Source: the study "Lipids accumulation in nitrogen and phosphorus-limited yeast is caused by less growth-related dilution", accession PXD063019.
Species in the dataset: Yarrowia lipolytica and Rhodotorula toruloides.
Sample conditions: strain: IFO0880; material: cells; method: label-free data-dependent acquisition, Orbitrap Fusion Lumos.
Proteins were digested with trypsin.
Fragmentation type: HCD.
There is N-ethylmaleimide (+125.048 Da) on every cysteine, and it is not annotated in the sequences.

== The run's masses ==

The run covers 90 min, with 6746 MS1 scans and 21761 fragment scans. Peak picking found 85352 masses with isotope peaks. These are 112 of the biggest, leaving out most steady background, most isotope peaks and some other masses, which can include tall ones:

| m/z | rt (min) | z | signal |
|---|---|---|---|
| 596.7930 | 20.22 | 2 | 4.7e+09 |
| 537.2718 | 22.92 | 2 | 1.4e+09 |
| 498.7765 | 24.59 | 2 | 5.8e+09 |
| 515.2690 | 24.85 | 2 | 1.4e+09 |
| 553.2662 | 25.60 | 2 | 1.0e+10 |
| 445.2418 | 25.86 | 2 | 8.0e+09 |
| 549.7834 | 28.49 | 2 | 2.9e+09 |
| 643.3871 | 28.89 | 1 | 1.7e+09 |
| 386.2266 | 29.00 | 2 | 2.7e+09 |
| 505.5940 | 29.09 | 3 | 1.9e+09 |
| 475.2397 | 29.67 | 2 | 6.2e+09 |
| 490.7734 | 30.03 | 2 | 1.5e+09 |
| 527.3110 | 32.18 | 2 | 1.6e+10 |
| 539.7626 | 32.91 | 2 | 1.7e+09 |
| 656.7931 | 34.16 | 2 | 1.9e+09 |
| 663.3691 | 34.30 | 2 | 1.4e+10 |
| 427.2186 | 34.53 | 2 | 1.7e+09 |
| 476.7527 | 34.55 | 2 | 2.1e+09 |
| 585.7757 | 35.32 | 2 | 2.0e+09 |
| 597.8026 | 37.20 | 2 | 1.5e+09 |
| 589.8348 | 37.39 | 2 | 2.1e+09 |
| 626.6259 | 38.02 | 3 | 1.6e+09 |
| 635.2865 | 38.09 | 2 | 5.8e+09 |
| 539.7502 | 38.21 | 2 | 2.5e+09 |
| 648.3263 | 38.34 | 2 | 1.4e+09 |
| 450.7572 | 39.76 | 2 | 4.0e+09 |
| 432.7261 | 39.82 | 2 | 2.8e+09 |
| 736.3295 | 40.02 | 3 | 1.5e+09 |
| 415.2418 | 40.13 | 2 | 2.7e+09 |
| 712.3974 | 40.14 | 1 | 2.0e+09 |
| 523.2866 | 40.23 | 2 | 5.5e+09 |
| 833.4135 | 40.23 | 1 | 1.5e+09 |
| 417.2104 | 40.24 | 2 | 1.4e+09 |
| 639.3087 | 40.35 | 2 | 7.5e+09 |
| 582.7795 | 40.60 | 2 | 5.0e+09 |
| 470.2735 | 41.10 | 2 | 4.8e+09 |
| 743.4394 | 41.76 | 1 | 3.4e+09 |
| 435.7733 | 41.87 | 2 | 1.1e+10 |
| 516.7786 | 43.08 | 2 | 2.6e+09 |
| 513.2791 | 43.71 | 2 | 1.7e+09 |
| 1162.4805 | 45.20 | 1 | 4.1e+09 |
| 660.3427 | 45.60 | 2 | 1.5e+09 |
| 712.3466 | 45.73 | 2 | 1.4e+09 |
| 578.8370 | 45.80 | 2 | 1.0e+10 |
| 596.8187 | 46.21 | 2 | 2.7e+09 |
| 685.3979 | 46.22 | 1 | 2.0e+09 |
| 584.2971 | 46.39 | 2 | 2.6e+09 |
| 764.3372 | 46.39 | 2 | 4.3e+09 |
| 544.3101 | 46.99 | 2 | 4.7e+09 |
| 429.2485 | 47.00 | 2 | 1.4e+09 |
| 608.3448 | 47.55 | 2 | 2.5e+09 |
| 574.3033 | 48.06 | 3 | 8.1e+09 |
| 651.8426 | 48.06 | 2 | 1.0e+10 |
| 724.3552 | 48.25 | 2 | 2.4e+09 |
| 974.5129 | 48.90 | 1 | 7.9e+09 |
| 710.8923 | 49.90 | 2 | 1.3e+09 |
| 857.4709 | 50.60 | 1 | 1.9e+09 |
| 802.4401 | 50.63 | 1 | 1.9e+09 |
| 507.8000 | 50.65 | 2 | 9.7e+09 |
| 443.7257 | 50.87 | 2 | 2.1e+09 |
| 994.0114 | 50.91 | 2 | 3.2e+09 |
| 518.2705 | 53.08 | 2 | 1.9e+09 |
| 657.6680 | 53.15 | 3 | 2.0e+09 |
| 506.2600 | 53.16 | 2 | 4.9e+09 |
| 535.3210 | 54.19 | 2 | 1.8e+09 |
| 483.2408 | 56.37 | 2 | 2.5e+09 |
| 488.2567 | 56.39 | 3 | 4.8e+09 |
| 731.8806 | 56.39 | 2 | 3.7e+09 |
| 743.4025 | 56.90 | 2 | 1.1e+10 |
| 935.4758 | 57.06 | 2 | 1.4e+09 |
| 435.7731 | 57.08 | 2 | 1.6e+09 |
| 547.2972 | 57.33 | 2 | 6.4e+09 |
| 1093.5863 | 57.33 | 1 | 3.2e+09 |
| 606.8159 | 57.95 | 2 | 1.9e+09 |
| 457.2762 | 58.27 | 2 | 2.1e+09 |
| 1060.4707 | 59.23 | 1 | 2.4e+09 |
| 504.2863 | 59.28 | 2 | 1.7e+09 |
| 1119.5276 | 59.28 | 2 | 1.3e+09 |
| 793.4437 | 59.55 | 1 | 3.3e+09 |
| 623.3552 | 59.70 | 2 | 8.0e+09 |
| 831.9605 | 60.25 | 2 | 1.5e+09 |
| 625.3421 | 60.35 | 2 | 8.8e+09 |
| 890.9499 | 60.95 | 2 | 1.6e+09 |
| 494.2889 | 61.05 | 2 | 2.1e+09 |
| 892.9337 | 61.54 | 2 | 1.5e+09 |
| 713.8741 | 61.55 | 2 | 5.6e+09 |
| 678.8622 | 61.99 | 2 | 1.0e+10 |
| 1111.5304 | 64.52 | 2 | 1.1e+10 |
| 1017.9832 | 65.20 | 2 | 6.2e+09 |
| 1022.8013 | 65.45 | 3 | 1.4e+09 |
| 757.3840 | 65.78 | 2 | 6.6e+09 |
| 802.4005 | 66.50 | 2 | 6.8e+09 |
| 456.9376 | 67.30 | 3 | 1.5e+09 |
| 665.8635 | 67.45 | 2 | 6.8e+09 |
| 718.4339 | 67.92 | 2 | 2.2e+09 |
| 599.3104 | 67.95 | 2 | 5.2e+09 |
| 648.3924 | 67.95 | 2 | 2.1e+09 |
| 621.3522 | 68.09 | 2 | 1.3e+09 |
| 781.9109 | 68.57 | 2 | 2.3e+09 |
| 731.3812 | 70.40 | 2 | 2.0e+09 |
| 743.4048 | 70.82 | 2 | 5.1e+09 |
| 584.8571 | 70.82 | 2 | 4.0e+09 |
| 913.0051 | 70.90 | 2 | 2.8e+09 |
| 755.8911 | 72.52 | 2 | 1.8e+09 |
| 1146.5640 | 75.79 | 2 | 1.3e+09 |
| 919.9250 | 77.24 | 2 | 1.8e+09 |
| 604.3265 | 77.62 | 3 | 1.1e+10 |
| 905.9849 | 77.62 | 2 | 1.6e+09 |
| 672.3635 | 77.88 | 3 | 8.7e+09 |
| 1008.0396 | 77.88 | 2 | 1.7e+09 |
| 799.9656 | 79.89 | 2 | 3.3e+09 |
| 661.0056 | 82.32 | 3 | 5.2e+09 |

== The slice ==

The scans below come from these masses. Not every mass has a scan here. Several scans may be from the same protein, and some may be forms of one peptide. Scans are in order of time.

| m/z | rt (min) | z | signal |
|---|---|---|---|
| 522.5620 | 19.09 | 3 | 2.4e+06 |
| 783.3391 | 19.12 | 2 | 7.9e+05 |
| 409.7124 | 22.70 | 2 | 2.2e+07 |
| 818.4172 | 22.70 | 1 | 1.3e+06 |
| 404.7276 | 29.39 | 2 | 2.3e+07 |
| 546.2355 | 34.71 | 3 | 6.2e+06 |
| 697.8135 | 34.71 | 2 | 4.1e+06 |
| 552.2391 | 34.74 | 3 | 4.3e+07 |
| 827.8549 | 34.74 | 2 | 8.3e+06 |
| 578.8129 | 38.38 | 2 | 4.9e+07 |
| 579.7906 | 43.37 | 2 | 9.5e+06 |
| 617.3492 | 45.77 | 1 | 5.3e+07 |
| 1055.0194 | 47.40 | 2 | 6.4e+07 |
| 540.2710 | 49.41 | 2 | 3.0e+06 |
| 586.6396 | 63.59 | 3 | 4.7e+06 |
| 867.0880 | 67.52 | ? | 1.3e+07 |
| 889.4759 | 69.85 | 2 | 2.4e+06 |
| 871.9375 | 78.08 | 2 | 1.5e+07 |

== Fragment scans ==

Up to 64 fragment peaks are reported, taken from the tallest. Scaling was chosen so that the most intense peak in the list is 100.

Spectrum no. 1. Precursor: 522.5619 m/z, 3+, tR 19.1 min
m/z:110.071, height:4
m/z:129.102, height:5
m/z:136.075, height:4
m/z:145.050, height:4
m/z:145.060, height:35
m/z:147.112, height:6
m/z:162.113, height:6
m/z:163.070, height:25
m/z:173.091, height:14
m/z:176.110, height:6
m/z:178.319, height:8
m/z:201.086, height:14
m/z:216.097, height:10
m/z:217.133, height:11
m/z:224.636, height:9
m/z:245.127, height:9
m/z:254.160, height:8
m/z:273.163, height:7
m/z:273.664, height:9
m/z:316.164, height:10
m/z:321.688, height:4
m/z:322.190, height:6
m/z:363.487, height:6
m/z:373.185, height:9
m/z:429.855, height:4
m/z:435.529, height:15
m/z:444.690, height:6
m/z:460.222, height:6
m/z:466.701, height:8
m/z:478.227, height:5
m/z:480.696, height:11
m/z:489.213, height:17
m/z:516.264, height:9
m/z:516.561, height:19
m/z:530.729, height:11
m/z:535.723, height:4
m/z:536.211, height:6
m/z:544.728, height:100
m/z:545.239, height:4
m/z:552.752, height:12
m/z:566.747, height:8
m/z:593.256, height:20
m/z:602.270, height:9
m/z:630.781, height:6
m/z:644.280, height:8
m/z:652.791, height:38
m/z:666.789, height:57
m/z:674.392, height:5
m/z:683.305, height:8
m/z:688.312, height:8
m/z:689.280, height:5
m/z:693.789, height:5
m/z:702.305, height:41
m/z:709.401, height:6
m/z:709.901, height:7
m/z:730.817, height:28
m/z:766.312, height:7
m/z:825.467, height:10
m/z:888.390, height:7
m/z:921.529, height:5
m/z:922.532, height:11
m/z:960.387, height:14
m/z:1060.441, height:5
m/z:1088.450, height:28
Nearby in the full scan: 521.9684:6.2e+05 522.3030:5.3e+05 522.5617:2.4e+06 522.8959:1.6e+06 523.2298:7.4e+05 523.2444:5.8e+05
Candidate: AEAQHNDGHQPFAGS
Probability: 0.99
Source protein: Alpha/Beta hydrolase fold (AAT19DRAFT_12513, A0A2T0AGH7)
Peak annotations: 544.728 (b10^2) | 666.789 (b12^2) | 702.305 (b13^2) | 145.060 (y2-H2O) | 1088.450 (b10) | 730.817 (b14^2) | 163.070 (y2) | 593.256 (b11^2) | 516.561 (precursor-H2O^3) | 201.086 (b2) | 173.091 (a2) | 960.387 (b9) | 480.696 (b9^2) | 217.133 (internal PF-CO) | 316.164 (internal PFA) | 216.097 (y3-H2O) | 245.127 (internal PF) | 373.185 (internal QPF) | 683.305 (y13^2) | 766.312 (b7) | 460.222 (y5-H2O) | 536.211 (b10-NH3^2) | 693.789 (b13-NH3^2) | 478.227 (y5) | 110.071 (imm H) | 535.723 (b10-H2O^2)

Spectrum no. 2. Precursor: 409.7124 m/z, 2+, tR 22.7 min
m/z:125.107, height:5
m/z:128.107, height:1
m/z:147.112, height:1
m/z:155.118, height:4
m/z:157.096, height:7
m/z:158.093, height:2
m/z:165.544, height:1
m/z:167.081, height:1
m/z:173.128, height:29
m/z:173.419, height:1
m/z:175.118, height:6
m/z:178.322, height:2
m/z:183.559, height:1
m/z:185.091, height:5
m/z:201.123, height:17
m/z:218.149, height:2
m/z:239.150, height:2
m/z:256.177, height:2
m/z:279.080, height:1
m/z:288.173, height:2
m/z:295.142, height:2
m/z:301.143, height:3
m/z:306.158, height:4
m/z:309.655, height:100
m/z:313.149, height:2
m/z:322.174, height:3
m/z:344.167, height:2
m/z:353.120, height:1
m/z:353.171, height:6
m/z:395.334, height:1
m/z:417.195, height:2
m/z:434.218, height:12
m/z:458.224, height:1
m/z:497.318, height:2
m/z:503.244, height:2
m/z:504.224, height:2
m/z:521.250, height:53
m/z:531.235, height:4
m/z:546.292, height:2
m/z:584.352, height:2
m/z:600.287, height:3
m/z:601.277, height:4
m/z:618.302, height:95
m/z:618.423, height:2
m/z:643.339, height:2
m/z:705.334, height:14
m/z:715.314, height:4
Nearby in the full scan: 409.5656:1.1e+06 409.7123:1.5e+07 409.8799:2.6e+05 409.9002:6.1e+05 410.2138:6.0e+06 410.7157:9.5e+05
Candidate: LSPSQMR
Probability: 0.95
Source protein: signal-recognition-particle GTPase (FGENESH: predicted gene_3.628, A0A0K3CGN9)
Peak annotations: 309.655 (y5^2) | 618.302 (y5) | 521.250 (y4) | 173.128 (a2) | 201.123 (b2) | 705.334 (y6) | 434.218 (y3) | 157.096 (internal SP-CO) | 353.171 (y6^2) | 175.118 (y1) | 185.091 (internal SP) | 601.277 (y5-NH3) | 306.158 (y2) | 301.143 (y5-NH3^2) | 600.287 (y5-H2O) | 503.244 (y4-H2O) | 295.142 (internal PSQ-H2O) | 313.149 (internal PSQ) | 417.195 (y3-NH3) | 344.167 (y6-H2O^2) | 504.224 (y4-NH3) | 158.093 (y1-NH3) | 167.081 (internal SP-H2O)

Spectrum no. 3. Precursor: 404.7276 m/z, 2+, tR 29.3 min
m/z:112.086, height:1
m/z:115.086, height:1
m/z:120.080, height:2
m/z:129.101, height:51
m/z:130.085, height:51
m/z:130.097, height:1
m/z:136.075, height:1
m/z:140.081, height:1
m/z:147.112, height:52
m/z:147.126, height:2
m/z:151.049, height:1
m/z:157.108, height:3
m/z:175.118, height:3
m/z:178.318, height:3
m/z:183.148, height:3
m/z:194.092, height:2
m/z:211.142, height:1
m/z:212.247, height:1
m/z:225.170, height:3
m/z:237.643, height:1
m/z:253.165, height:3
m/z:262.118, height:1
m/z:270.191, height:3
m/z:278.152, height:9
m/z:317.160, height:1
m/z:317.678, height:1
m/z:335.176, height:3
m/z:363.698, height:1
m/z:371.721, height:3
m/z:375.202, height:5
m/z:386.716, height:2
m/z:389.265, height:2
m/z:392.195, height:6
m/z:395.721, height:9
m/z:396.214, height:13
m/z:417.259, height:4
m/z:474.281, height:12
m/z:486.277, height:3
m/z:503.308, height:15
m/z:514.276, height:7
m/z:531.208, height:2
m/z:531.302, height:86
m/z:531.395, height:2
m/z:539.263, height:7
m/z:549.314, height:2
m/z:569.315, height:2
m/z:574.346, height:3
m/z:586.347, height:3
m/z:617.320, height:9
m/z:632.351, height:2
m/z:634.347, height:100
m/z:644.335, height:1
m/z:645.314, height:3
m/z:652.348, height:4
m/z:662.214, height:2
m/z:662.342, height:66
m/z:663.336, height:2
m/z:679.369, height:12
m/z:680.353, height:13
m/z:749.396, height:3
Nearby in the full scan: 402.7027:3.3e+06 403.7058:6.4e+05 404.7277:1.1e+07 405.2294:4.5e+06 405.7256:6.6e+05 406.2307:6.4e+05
Candidate: RLFGGMK
Probability: 0.99
Source protein: Uncharacterized protein (AAT19DRAFT_16250, A0A2T0A656)
Peak annotations: 634.347 (a6) | 531.302 (b5) | 662.342 (b6) | 147.112 (y1) | 130.085 (y1-NH3) | 129.101 (y1-H2O) | 503.308 (a5) | 396.214 (precursor-NH3^2) | 474.281 (b4) | 278.152 (y2) | 395.721 (precursor-H2O^2) | 539.263 (y5) | 514.276 (b5-NH3) | 392.195 (y4) | 375.202 (internal LFGG) | 652.348 (y6) | 417.259 (b3) | 270.191 (b2) | 335.176 (y3) | 253.165 (b2-NH3) | 645.314 (b6-NH3) | 389.265 (a3) | 120.080 (imm F) | 644.335 (b6-H2O) | 112.086 (imm R-NH3) | 237.643 (b4^2) | 262.118 (internal FGG)

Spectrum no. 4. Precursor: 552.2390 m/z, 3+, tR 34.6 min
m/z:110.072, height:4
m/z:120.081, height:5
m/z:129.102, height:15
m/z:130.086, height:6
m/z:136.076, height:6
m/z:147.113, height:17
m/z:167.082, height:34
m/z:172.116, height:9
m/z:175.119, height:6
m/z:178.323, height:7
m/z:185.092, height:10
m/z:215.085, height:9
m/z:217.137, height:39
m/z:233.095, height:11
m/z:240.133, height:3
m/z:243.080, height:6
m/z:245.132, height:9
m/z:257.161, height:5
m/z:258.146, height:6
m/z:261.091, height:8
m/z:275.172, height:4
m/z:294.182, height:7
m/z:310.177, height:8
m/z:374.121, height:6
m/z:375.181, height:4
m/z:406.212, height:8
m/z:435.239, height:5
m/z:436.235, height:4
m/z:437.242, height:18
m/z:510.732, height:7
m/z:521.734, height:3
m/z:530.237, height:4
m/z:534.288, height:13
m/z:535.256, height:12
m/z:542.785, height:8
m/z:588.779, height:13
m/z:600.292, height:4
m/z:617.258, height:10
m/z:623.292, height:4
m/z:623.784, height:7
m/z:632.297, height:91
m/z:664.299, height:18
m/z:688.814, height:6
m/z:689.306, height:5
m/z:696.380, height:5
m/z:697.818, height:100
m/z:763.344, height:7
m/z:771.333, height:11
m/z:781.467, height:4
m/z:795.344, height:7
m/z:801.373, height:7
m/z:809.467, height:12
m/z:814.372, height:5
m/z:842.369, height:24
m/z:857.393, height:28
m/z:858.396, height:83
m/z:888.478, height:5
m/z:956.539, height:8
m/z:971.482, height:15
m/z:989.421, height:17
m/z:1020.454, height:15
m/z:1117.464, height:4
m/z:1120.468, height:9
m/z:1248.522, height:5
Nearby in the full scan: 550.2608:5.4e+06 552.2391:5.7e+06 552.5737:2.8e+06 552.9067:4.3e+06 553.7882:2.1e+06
Candidate: EMMSRPGAMEEMQK
Probability: 0.99
Source protein: signal-recognition-particle GTPase (FGENESH: predicted gene_3.628, A0A0K3CGN9)
Peak annotations: 697.818 (y12^2) | 632.297 (y11^2) | 842.369 (b8-H2O) | 664.299 (y5) | 147.113 (y1) | 1020.454 (y9) | 129.102 (y1-H2O) | 588.779 (y10^2) | 535.256 (y4) | 233.095 (a2) | 771.333 (b7-H2O) | 617.258 (b5-H2O) | 1120.468 (b10) | 406.212 (y3) | 261.091 (b2) | 795.344 (y6) | 763.344 (y13^2) | 623.784 (y11-NH3^2) | 510.732 (y9^2) | 688.814 (y12-H2O^2) | 130.086 (y1-NH3) | 243.080 (b2-H2O) | 258.146 (y2-NH3) | 374.121 (b3-H2O) | 257.161 (y2-H2O) | 689.306 (y12-NH3^2) | 275.172 (y2) | 623.292 (y11-H2O^2) | 375.181 (internal MSR)

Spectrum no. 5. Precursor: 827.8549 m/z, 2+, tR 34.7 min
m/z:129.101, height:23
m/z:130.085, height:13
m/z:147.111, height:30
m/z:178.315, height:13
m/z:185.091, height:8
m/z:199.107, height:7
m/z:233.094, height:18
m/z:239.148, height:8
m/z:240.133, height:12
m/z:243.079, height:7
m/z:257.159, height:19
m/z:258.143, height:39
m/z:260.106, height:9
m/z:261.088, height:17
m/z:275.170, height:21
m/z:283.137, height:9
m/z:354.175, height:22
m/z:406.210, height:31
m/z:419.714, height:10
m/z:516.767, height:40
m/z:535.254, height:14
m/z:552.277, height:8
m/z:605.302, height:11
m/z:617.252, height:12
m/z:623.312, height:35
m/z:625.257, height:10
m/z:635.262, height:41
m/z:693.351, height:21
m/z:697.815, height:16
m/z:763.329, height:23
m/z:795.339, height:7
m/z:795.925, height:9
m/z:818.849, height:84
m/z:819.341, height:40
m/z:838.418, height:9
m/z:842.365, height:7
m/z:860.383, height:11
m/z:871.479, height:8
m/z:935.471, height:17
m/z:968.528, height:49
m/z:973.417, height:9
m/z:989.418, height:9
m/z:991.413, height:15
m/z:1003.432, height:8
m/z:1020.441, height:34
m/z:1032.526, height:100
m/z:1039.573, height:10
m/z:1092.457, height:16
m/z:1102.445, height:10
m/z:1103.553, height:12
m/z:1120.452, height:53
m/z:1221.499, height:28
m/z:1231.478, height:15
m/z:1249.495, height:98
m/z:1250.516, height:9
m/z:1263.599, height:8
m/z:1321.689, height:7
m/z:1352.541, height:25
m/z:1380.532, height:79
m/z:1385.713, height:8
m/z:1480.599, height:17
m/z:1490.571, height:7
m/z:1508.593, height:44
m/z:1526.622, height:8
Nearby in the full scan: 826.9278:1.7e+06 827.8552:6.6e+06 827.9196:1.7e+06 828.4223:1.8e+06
Same neutral mass as scan 4, in a different charge state and at about the same time. Recurring here: scan 4's y1, y2, y3, y4, y6, y9, y12^2 and y13^2.
Candidate: EMMSRPGAMEEMQK
Probability: 0.99
Source protein: signal-recognition-particle GTPase (FGENESH: predicted gene_3.628, A0A0K3CGN9)
Peak annotations: 1249.495 (b11) | 818.849 (precursor-H2O^2) | 1380.532 (b12) | 1120.452 (b10) | 1508.593 (b13) | 635.262 (b5) | 819.341 (precursor-NH3^2) | 258.143 (y2-NH3) | 1020.441 (y9) | 406.210 (y3) | 147.111 (y1) | 1221.499 (a11) | 1352.541 (a12) | 129.101 (y1-H2O) | 763.329 (y13^2) | 275.170 (y2) | 257.159 (y2-H2O) | 233.094 (a2) | 261.088 (b2) | 1480.599 (a13) | 1092.457 (a10) | 697.815 (y12^2) | 1231.478 (b11-H2O) | 991.413 (b9) | 535.254 (y4) | 130.085 (y1-NH3) | 617.252 (b5-H2O) | 860.383 (b8) | 1102.445 (b10-H2O) | 625.257 (b11^2) | 973.417 (b9-H2O) | 260.106 (internal MQ) | 1263.599 (y11) | 1003.432 (y9-NH3) | 795.339 (y6) | 842.365 (b8-H2O) | 1490.571 (b13-H2O) | 243.079 (b2-H2O)

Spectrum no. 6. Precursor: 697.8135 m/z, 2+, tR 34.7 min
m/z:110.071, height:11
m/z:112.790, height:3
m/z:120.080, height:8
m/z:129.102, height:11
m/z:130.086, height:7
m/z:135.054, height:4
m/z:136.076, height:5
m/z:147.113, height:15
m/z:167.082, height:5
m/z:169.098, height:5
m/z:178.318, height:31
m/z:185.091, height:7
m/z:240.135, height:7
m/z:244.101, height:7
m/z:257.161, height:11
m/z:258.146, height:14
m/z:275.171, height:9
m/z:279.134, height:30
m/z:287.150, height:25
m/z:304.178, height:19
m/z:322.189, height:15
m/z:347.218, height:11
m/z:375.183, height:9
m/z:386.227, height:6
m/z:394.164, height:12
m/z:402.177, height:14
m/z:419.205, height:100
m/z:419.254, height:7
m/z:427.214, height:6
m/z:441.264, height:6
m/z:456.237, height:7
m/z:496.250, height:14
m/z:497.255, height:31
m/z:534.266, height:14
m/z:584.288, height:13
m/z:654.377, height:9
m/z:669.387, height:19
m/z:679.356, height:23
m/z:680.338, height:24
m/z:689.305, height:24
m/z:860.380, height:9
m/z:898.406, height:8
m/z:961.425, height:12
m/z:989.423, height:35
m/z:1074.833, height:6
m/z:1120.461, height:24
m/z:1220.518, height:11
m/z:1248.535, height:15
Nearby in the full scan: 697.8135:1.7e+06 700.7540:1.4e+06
Compared with scan 4, this peptide measures about 260.08 Da lighter. Shared peaks include scan 4's y1 and y2. Shifted by that mass: scan 4's b10 to 860.380 (b8 here).
Candidate: MSRPGAMEEMQK
Probability: 0.90
Source protein: signal-recognition-particle GTPase (FGENESH: predicted gene_3.628, A0A0K3CGN9)
Peak annotations: 989.423 (b9) | 689.305 (precursor-NH3^2) | 1120.461 (b10) | 147.113 (y1) | 1248.535 (b11) | 258.146 (y2-NH3) | 961.425 (a9) | 257.161 (y2-H2O) | 129.102 (y1-H2O) | 275.171 (y2) | 375.183 (b3) | 860.380 (b8) | 130.086 (y1-NH3)

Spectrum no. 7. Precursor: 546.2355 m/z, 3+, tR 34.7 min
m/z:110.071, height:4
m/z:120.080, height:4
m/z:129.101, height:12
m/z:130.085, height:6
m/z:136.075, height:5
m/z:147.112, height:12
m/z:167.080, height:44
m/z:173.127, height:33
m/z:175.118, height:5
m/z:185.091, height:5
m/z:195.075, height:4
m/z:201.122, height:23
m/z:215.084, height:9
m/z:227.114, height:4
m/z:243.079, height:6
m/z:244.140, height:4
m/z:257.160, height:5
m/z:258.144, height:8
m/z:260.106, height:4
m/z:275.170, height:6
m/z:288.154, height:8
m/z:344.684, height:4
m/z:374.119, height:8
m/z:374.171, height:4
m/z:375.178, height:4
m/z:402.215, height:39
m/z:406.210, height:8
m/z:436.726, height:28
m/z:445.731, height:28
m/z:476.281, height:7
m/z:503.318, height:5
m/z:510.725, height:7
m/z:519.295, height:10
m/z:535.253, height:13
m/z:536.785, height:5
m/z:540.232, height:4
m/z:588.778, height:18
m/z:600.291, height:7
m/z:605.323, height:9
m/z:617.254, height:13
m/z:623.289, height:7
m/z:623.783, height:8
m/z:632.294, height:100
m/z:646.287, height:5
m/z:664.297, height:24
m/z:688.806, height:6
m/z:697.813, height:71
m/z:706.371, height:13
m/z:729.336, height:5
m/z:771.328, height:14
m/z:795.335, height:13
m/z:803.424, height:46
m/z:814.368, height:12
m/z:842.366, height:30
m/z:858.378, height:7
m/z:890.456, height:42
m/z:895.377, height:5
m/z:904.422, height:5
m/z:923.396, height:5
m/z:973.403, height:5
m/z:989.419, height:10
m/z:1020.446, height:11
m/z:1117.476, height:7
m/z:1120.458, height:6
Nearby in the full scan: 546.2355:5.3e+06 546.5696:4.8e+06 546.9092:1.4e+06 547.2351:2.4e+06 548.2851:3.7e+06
Against scan 4, this peptide measures about 18.01 Da lighter. Recurring here: that scan's y4, y5, y6, y9, y9^2, y10^2, y11^2 and y12^2. Shifted by that mass: scan 4's b2 to 243.079.
Candidate: (pyro)-EMMSRPGAMEEMQK
Probability: 0.75
Source protein: signal-recognition-particle GTPase (FGENESH: predicted gene_3.628, A0A0K3CGN9), if the peptide is right
Peak annotations: 632.294 (y11^2) | 697.813 (y12^2) | 842.366 (b8) | 664.297 (y5) | 588.778 (y10^2) | 771.328 (b7) | 795.335 (y6) | 617.254 (b5) | 535.253 (y4) | 147.112 (y1) | 814.368 (a8) | 129.101 (y1-H2O) | 1020.446 (y9) | 215.084 (a2) | 258.144 (y2-NH3) | 406.210 (y3) | 374.119 (b3) | 623.783 (y11-NH3^2) | 623.289 (y11-H2O^2) | 510.725 (y9^2) | 243.079 (b2) | 275.170 (y2) | 688.806 (y12-H2O^2) | 130.085 (y1-NH3) | 257.160 (y2-H2O) | 973.403 (b9) | 923.396 (y8) | 646.287 (y5-H2O) | 375.178 (internal MSR) | 244.140 (internal SR) | 540.232 (precursor-H2O^3) | 260.106 (internal MQ)

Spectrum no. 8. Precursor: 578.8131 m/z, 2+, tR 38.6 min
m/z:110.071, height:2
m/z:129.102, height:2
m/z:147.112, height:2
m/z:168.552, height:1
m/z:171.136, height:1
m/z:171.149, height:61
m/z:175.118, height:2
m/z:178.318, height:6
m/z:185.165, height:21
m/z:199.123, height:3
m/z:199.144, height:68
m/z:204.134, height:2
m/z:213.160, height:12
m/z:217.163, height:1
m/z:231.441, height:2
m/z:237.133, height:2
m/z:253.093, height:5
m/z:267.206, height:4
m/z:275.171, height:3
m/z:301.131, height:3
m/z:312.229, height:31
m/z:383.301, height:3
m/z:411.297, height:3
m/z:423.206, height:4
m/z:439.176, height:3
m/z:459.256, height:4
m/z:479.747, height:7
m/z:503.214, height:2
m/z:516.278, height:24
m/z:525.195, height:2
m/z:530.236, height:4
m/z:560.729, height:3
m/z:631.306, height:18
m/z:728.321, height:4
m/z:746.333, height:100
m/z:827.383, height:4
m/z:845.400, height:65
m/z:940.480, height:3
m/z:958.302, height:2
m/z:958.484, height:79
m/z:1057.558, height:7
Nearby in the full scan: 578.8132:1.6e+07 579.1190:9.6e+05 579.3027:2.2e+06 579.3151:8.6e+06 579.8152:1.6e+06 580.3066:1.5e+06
Candidate: VVLVN(deam)DGPSAGK
Probability: 0.99
Source protein: RHTO0S05e01002g1_1 (AAT19DRAFT_15054, A0A061AZX1)
Peak annotations: 746.333 (y8) | 958.484 (y10) | 199.144 (b2) | 845.400 (y9) | 171.149 (a2) | 312.229 (b3) | 516.278 (y6) | 185.165 (internal VL-CO) | 631.306 (y7) | 213.160 (internal VL) | 1057.558 (y11) | 479.747 (y10^2) | 827.383 (y9-H2O) | 423.206 (y9^2) | 459.256 (y5) | 728.321 (y8-H2O) | 275.171 (y3) | 940.480 (y10-H2O) | 383.301 (a4) | 411.297 (b4) | 147.112 (y1) | 129.102 (y1-H2O) | 204.134 (y2)

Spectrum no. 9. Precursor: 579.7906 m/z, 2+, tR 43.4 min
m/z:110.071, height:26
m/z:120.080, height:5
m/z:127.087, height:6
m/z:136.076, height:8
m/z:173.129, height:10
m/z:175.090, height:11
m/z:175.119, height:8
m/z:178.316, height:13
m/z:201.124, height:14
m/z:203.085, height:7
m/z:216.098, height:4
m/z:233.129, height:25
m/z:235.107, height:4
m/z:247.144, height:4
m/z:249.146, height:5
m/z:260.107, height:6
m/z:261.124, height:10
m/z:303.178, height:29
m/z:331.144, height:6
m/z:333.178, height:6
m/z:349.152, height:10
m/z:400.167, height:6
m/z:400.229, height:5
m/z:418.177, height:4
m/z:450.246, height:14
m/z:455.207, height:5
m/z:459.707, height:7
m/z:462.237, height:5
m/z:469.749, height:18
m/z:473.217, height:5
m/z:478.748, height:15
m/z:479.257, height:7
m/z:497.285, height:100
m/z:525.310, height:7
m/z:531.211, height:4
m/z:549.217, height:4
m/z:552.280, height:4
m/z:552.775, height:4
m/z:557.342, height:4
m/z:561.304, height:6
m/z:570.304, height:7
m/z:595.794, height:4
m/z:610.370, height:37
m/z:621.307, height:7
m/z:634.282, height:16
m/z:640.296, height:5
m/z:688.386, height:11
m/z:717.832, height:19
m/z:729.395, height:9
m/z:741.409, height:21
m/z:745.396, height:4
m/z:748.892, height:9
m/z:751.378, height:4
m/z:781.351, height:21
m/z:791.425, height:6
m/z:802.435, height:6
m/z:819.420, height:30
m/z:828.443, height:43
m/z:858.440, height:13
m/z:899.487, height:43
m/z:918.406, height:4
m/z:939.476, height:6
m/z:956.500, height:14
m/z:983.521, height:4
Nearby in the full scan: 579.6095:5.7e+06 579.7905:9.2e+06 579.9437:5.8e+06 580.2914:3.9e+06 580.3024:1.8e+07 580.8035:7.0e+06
Candidate: AMQSMLPPGAR
Probability: 0.99
Source protein: signal-recognition-particle GTPase (FGENESH: predicted gene_3.628, A0A0K3CGN9)
Peak annotations: 497.285 (y5) | 828.443 (y8) | 610.370 (y6) | 303.178 (y3) | 741.409 (y7) | 469.749 (y9-H2O^2) | 478.748 (y9^2) | 956.500 (y9) | 175.090 (a2) | 175.119 (y1) | 203.085 (b2) | 939.476 (y9-NH3) | 331.144 (b3) | 400.167 (b4-H2O) | 260.107 (internal MQ) | 400.229 (y4) | 249.146 (y5^2) | 418.177 (b4) | 531.211 (b5-H2O) | 216.098 (internal QS) | 549.217 (b5)

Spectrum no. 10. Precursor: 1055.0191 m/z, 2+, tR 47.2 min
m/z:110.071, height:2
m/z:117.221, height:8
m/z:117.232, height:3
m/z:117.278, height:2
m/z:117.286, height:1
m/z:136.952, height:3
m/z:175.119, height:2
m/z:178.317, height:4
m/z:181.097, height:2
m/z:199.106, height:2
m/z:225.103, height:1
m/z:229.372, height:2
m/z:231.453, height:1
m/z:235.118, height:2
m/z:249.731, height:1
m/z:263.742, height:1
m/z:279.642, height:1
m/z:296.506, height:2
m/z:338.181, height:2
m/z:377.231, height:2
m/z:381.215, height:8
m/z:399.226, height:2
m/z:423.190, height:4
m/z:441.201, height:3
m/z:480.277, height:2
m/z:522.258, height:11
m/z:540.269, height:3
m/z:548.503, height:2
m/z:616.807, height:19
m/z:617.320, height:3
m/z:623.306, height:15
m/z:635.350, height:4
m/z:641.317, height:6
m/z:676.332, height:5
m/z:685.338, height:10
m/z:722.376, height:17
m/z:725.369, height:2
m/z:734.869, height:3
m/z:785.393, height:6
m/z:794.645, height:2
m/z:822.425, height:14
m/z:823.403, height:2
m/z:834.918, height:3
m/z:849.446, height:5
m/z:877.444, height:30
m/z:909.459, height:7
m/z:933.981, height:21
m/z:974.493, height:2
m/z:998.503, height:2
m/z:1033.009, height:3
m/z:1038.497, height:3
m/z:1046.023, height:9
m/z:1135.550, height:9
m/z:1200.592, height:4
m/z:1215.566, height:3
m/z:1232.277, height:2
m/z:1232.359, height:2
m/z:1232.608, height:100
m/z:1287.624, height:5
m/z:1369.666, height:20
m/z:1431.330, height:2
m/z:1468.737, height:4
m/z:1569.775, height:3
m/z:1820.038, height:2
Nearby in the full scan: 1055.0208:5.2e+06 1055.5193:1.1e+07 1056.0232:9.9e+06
Candidate: (ac)-AEPTVTVHPPESPPPGANNR
Probability: 0.99
Source protein: Alpha/Beta hydrolase fold (AAT19DRAFT_12513, A0A2T0AGH7)
Peak annotations: 1232.608 (y12) | 877.444 (b8) | 933.981 (y18^2) | 1369.666 (y13) | 616.807 (y12^2) | 722.376 (b7-H2O) | 623.306 (b6-H2O) | 822.425 (y8) | 522.258 (b5-H2O) | 685.338 (y13^2) | 1135.550 (y11) | 1046.023 (precursor-H2O^2) | 909.459 (y9) | 785.393 (y15^2) | 641.317 (b6) | 1287.624 (b12) | 849.446 (a8) | 676.332 (y13-H2O^2) | 423.190 (b4-H2O) | 1468.737 (y14) | 1200.592 (b11) | 635.350 (internal PTVTVH) | 540.269 (b5) | 834.918 (y16^2) | 1215.566 (y12-NH3) | 1038.497 (y10) | 734.869 (y14^2) | 441.201 (b4) | 1569.775 (y15) | 974.493 (b9) | 175.119 (y1) | 725.369 (y7) | 338.181 (internal TVH) | 399.226 (internal PTVT) | 998.503 (y19^2) | 110.071 (imm H) | 235.118 (internal HP)

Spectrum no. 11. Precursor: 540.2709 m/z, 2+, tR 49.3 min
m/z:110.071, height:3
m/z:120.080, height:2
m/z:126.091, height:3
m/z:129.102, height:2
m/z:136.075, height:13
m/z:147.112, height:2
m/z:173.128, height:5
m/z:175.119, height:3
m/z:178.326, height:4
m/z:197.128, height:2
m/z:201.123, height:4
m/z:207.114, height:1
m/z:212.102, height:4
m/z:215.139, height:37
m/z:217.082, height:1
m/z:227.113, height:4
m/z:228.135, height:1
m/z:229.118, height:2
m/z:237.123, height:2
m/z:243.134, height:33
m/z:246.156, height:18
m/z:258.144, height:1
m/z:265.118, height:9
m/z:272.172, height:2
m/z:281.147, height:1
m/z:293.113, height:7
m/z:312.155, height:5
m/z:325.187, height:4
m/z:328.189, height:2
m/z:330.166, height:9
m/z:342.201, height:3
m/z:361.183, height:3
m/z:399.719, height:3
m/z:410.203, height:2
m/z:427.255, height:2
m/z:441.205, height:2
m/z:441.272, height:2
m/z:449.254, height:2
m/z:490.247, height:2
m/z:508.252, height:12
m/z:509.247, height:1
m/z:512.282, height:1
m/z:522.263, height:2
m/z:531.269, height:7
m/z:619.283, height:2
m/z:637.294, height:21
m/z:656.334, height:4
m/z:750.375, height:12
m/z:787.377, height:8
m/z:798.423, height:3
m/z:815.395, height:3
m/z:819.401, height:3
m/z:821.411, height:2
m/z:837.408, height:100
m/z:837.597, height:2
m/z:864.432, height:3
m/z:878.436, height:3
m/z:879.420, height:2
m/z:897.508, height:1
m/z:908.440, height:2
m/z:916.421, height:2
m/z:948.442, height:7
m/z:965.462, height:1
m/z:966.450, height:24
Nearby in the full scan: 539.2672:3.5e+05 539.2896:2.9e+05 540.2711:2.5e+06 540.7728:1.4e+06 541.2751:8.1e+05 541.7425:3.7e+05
Candidate: IESLEFDAR
Probability: 0.99
Source protein: RHTO0S23e02146g1_1 (RHTO0S_23e02146g, A0A061BQ40)
Peak annotations: 837.408 (y7) | 215.139 (a2) | 243.134 (b2) | 966.450 (y8) | 637.294 (y5) | 246.156 (y2) | 750.375 (y6) | 508.252 (y4) | 330.166 (b3) | 531.269 (precursor-H2O^2) | 948.442 (y8-H2O) | 312.155 (b3-H2O) | 173.128 (internal SL-CO) | 201.123 (internal SL) | 175.119 (y1) | 361.183 (y3) | 819.401 (y7-H2O) | 120.080 (imm F) | 410.203 (y7-H2O^2) | 619.283 (y5-H2O) | 217.082 (internal ES)

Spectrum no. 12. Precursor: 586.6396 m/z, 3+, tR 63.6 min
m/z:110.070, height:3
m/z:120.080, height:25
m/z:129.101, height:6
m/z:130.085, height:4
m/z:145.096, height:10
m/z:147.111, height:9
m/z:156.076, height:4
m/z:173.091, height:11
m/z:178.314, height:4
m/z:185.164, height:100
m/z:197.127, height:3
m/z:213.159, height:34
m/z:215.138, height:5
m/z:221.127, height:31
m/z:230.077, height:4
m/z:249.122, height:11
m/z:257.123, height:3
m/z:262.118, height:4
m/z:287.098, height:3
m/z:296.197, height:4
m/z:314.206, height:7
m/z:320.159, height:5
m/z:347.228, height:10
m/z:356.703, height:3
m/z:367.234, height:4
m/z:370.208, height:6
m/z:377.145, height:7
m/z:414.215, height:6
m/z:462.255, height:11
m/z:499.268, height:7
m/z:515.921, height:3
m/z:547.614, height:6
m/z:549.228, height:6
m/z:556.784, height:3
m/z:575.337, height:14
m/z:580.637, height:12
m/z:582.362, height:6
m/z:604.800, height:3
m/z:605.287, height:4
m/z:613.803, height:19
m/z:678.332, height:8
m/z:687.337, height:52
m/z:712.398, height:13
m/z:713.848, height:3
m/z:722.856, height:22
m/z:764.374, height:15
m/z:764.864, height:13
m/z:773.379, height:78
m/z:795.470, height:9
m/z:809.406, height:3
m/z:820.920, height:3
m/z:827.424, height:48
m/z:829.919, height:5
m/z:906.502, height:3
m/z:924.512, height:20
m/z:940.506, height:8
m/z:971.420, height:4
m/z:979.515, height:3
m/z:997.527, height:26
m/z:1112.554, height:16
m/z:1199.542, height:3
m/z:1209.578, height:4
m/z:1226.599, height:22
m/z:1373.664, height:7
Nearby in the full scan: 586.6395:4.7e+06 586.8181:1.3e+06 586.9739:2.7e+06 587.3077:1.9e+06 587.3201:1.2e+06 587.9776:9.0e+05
Candidate: unassigned

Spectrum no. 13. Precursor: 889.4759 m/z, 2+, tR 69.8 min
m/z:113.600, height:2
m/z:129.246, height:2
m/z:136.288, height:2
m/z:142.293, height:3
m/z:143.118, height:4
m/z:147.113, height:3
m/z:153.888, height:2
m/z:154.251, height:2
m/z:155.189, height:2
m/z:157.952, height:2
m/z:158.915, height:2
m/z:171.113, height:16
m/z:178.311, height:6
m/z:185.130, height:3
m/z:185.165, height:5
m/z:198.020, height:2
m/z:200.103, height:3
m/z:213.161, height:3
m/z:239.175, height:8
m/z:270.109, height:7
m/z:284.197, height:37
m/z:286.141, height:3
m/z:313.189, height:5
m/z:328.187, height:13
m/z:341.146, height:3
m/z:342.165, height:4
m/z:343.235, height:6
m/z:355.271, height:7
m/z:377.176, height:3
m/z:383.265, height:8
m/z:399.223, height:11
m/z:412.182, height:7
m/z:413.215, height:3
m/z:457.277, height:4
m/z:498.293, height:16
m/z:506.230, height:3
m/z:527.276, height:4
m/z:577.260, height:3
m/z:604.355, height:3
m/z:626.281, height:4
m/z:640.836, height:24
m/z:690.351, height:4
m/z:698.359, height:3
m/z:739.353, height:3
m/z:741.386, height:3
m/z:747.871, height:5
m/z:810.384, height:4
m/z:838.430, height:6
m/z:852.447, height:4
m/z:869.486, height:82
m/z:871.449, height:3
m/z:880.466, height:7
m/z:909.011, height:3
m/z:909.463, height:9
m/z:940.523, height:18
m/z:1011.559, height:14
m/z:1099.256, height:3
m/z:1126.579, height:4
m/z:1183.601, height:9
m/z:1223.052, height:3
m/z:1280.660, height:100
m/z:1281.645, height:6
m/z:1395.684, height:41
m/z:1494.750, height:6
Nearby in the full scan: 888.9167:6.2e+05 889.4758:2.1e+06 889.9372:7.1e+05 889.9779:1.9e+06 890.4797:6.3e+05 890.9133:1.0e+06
Candidate: VALVDPGDAAPPAFNPVK
Probability: 0.99
Source protein: signal-recognition-particle GTPase (FGENESH: predicted gene_3.628, A0A0K3CGN9)
Peak annotations: 1280.660 (y13) | 869.486 (y8) | 1395.684 (y14) | 284.197 (b3) | 640.836 (y13^2) | 940.523 (y9) | 498.293 (b5) | 171.113 (b2) | 1011.559 (y10) | 328.187 (internal LVD) | 399.223 (internal ALVD) | 909.463 (b10) | 1183.601 (y12) | 383.265 (b4) | 355.271 (a4) | 412.182 (internal PGDAA) | 270.109 (internal DPG) | 880.466 (precursor-H2O^2) | 343.235 (y3) | 838.430 (b9) | 1494.750 (y15) | 747.871 (y15^2) | 185.165 (internal LV-CO) | 1126.579 (y11) | 143.118 (a2) | 457.277 (y4) | 852.447 (y8-NH3) | 341.146 (internal PGDA) | 185.130 (internal AL) | 604.355 (y5) | 698.359 (y14^2) | 413.215 (internal PPAF) | 147.113 (y1) | 213.161 (internal LV)

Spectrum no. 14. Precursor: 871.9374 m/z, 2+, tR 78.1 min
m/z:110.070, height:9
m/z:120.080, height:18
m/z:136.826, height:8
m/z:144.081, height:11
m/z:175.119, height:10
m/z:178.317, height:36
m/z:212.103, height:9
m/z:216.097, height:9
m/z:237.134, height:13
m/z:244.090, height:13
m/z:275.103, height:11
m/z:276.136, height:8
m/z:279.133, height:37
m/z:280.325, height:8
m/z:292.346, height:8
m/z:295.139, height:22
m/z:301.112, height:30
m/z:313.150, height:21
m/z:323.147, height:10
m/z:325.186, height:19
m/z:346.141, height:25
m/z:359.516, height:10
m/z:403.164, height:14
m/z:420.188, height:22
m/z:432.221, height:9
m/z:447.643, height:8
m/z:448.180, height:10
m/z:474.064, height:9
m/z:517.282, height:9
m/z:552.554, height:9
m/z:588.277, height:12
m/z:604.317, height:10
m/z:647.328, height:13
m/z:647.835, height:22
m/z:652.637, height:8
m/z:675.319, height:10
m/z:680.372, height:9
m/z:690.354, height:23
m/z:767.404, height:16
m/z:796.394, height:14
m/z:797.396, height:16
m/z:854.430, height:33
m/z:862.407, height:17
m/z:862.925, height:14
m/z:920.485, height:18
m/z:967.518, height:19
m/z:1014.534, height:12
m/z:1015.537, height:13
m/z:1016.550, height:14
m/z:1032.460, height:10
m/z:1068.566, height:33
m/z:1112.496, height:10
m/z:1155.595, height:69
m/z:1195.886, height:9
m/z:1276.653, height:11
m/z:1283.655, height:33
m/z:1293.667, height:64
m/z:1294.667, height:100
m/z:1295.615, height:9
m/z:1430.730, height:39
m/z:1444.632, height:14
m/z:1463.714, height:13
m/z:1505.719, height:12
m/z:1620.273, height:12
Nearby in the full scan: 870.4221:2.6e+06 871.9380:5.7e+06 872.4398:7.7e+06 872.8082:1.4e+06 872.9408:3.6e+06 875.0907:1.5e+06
Candidate: PSQFQSTLSSAFSSLR
Probability: 0.99
Source protein: Uncharacterized protein (AAT19DRAFT_16250, A0A2T0A656)
Peak annotations: 1155.595 (y11) | 1430.730 (y13) | 854.430 (y8) | 1068.566 (y10) | 1283.655 (y12) | 295.139 (b3-H2O) | 313.150 (b3) | 967.518 (y9) | 120.080 (imm F) | 767.404 (y7) | 862.925 (precursor-H2O^2) | 588.277 (b5) | 175.119 (y1) | 680.372 (y6)

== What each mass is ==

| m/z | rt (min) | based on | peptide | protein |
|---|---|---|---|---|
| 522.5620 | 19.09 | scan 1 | AEAQHNDGHQPFAGS | Alpha/Beta hydrolase fold (A0A2T0AGH7) |
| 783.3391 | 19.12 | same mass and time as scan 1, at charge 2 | AEAQHNDGHQPFAGS | Alpha/Beta hydrolase fold (A0A2T0AGH7) |
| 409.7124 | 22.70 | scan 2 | LSPSQMR | signal-recognition-particle GTPase (A0A0K3CGN9) |
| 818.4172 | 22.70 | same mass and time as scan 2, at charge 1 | LSPSQMR | signal-recognition-particle GTPase (A0A0K3CGN9) |
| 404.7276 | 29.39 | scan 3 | RLFGGMK | Uncharacterized protein (A0A2T0A656) |
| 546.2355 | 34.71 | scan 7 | (pyro)-EMMSRPGAMEEMQK (uncertain) | signal-recognition-particle GTPase (A0A0K3CGN9), if the peptide is right |
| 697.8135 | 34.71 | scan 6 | MSRPGAMEEMQK | signal-recognition-particle GTPase (A0A0K3CGN9) |
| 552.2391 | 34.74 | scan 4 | EMMSRPGAMEEMQK | signal-recognition-particle GTPase (A0A0K3CGN9) |
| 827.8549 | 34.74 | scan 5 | EMMSRPGAMEEMQK | signal-recognition-particle GTPase (A0A0K3CGN9) |
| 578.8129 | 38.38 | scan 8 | VVLVN(deam)DGPSAGK | RHTO0S05e01002g1_1 (A0A061AZX1) |
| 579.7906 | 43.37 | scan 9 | AMQSMLPPGAR | signal-recognition-particle GTPase (A0A0K3CGN9) |
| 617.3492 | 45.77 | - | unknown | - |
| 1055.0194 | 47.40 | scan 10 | (ac)-AEPTVTVHPPESPPPGANNR | Alpha/Beta hydrolase fold (A0A2T0AGH7) |
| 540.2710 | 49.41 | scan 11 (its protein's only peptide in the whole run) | IESLEFDAR | RHTO0S23e02146g1_1 (A0A061BQ40) (rests on one peptide) |
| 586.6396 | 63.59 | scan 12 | unknown | - |
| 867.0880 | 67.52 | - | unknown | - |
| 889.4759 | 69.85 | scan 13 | VALVDPGDAAPPAFNPVK | signal-recognition-particle GTPase (A0A0K3CGN9) |
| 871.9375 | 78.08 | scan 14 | PSQFQSTLSSAFSSLR | Uncharacterized protein (A0A2T0A656) |

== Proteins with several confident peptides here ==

- Scans 1 and 10: 2 peptides of Alpha/Beta hydrolase fold (AAT19DRAFT_12513, A0A2T0AGH7). These scans cover residues 3-22 and 294-308 of its 494 residues.
- Scans 2, 4, 5, 6, 9 and 13: 5 peptides of signal-recognition-particle GTPase (FGENESH: predicted gene_3.628, A0A0K3CGN9). These scans cover residues 96-113 and 548-579 of its 612 residues. Scan 7 may belong here too.
- Scans 3 and 14: 2 peptides of Uncharacterized protein (AAT19DRAFT_16250, A0A2T0A656). These scans cover residues 68-74 and 274-289 of its 851 residues.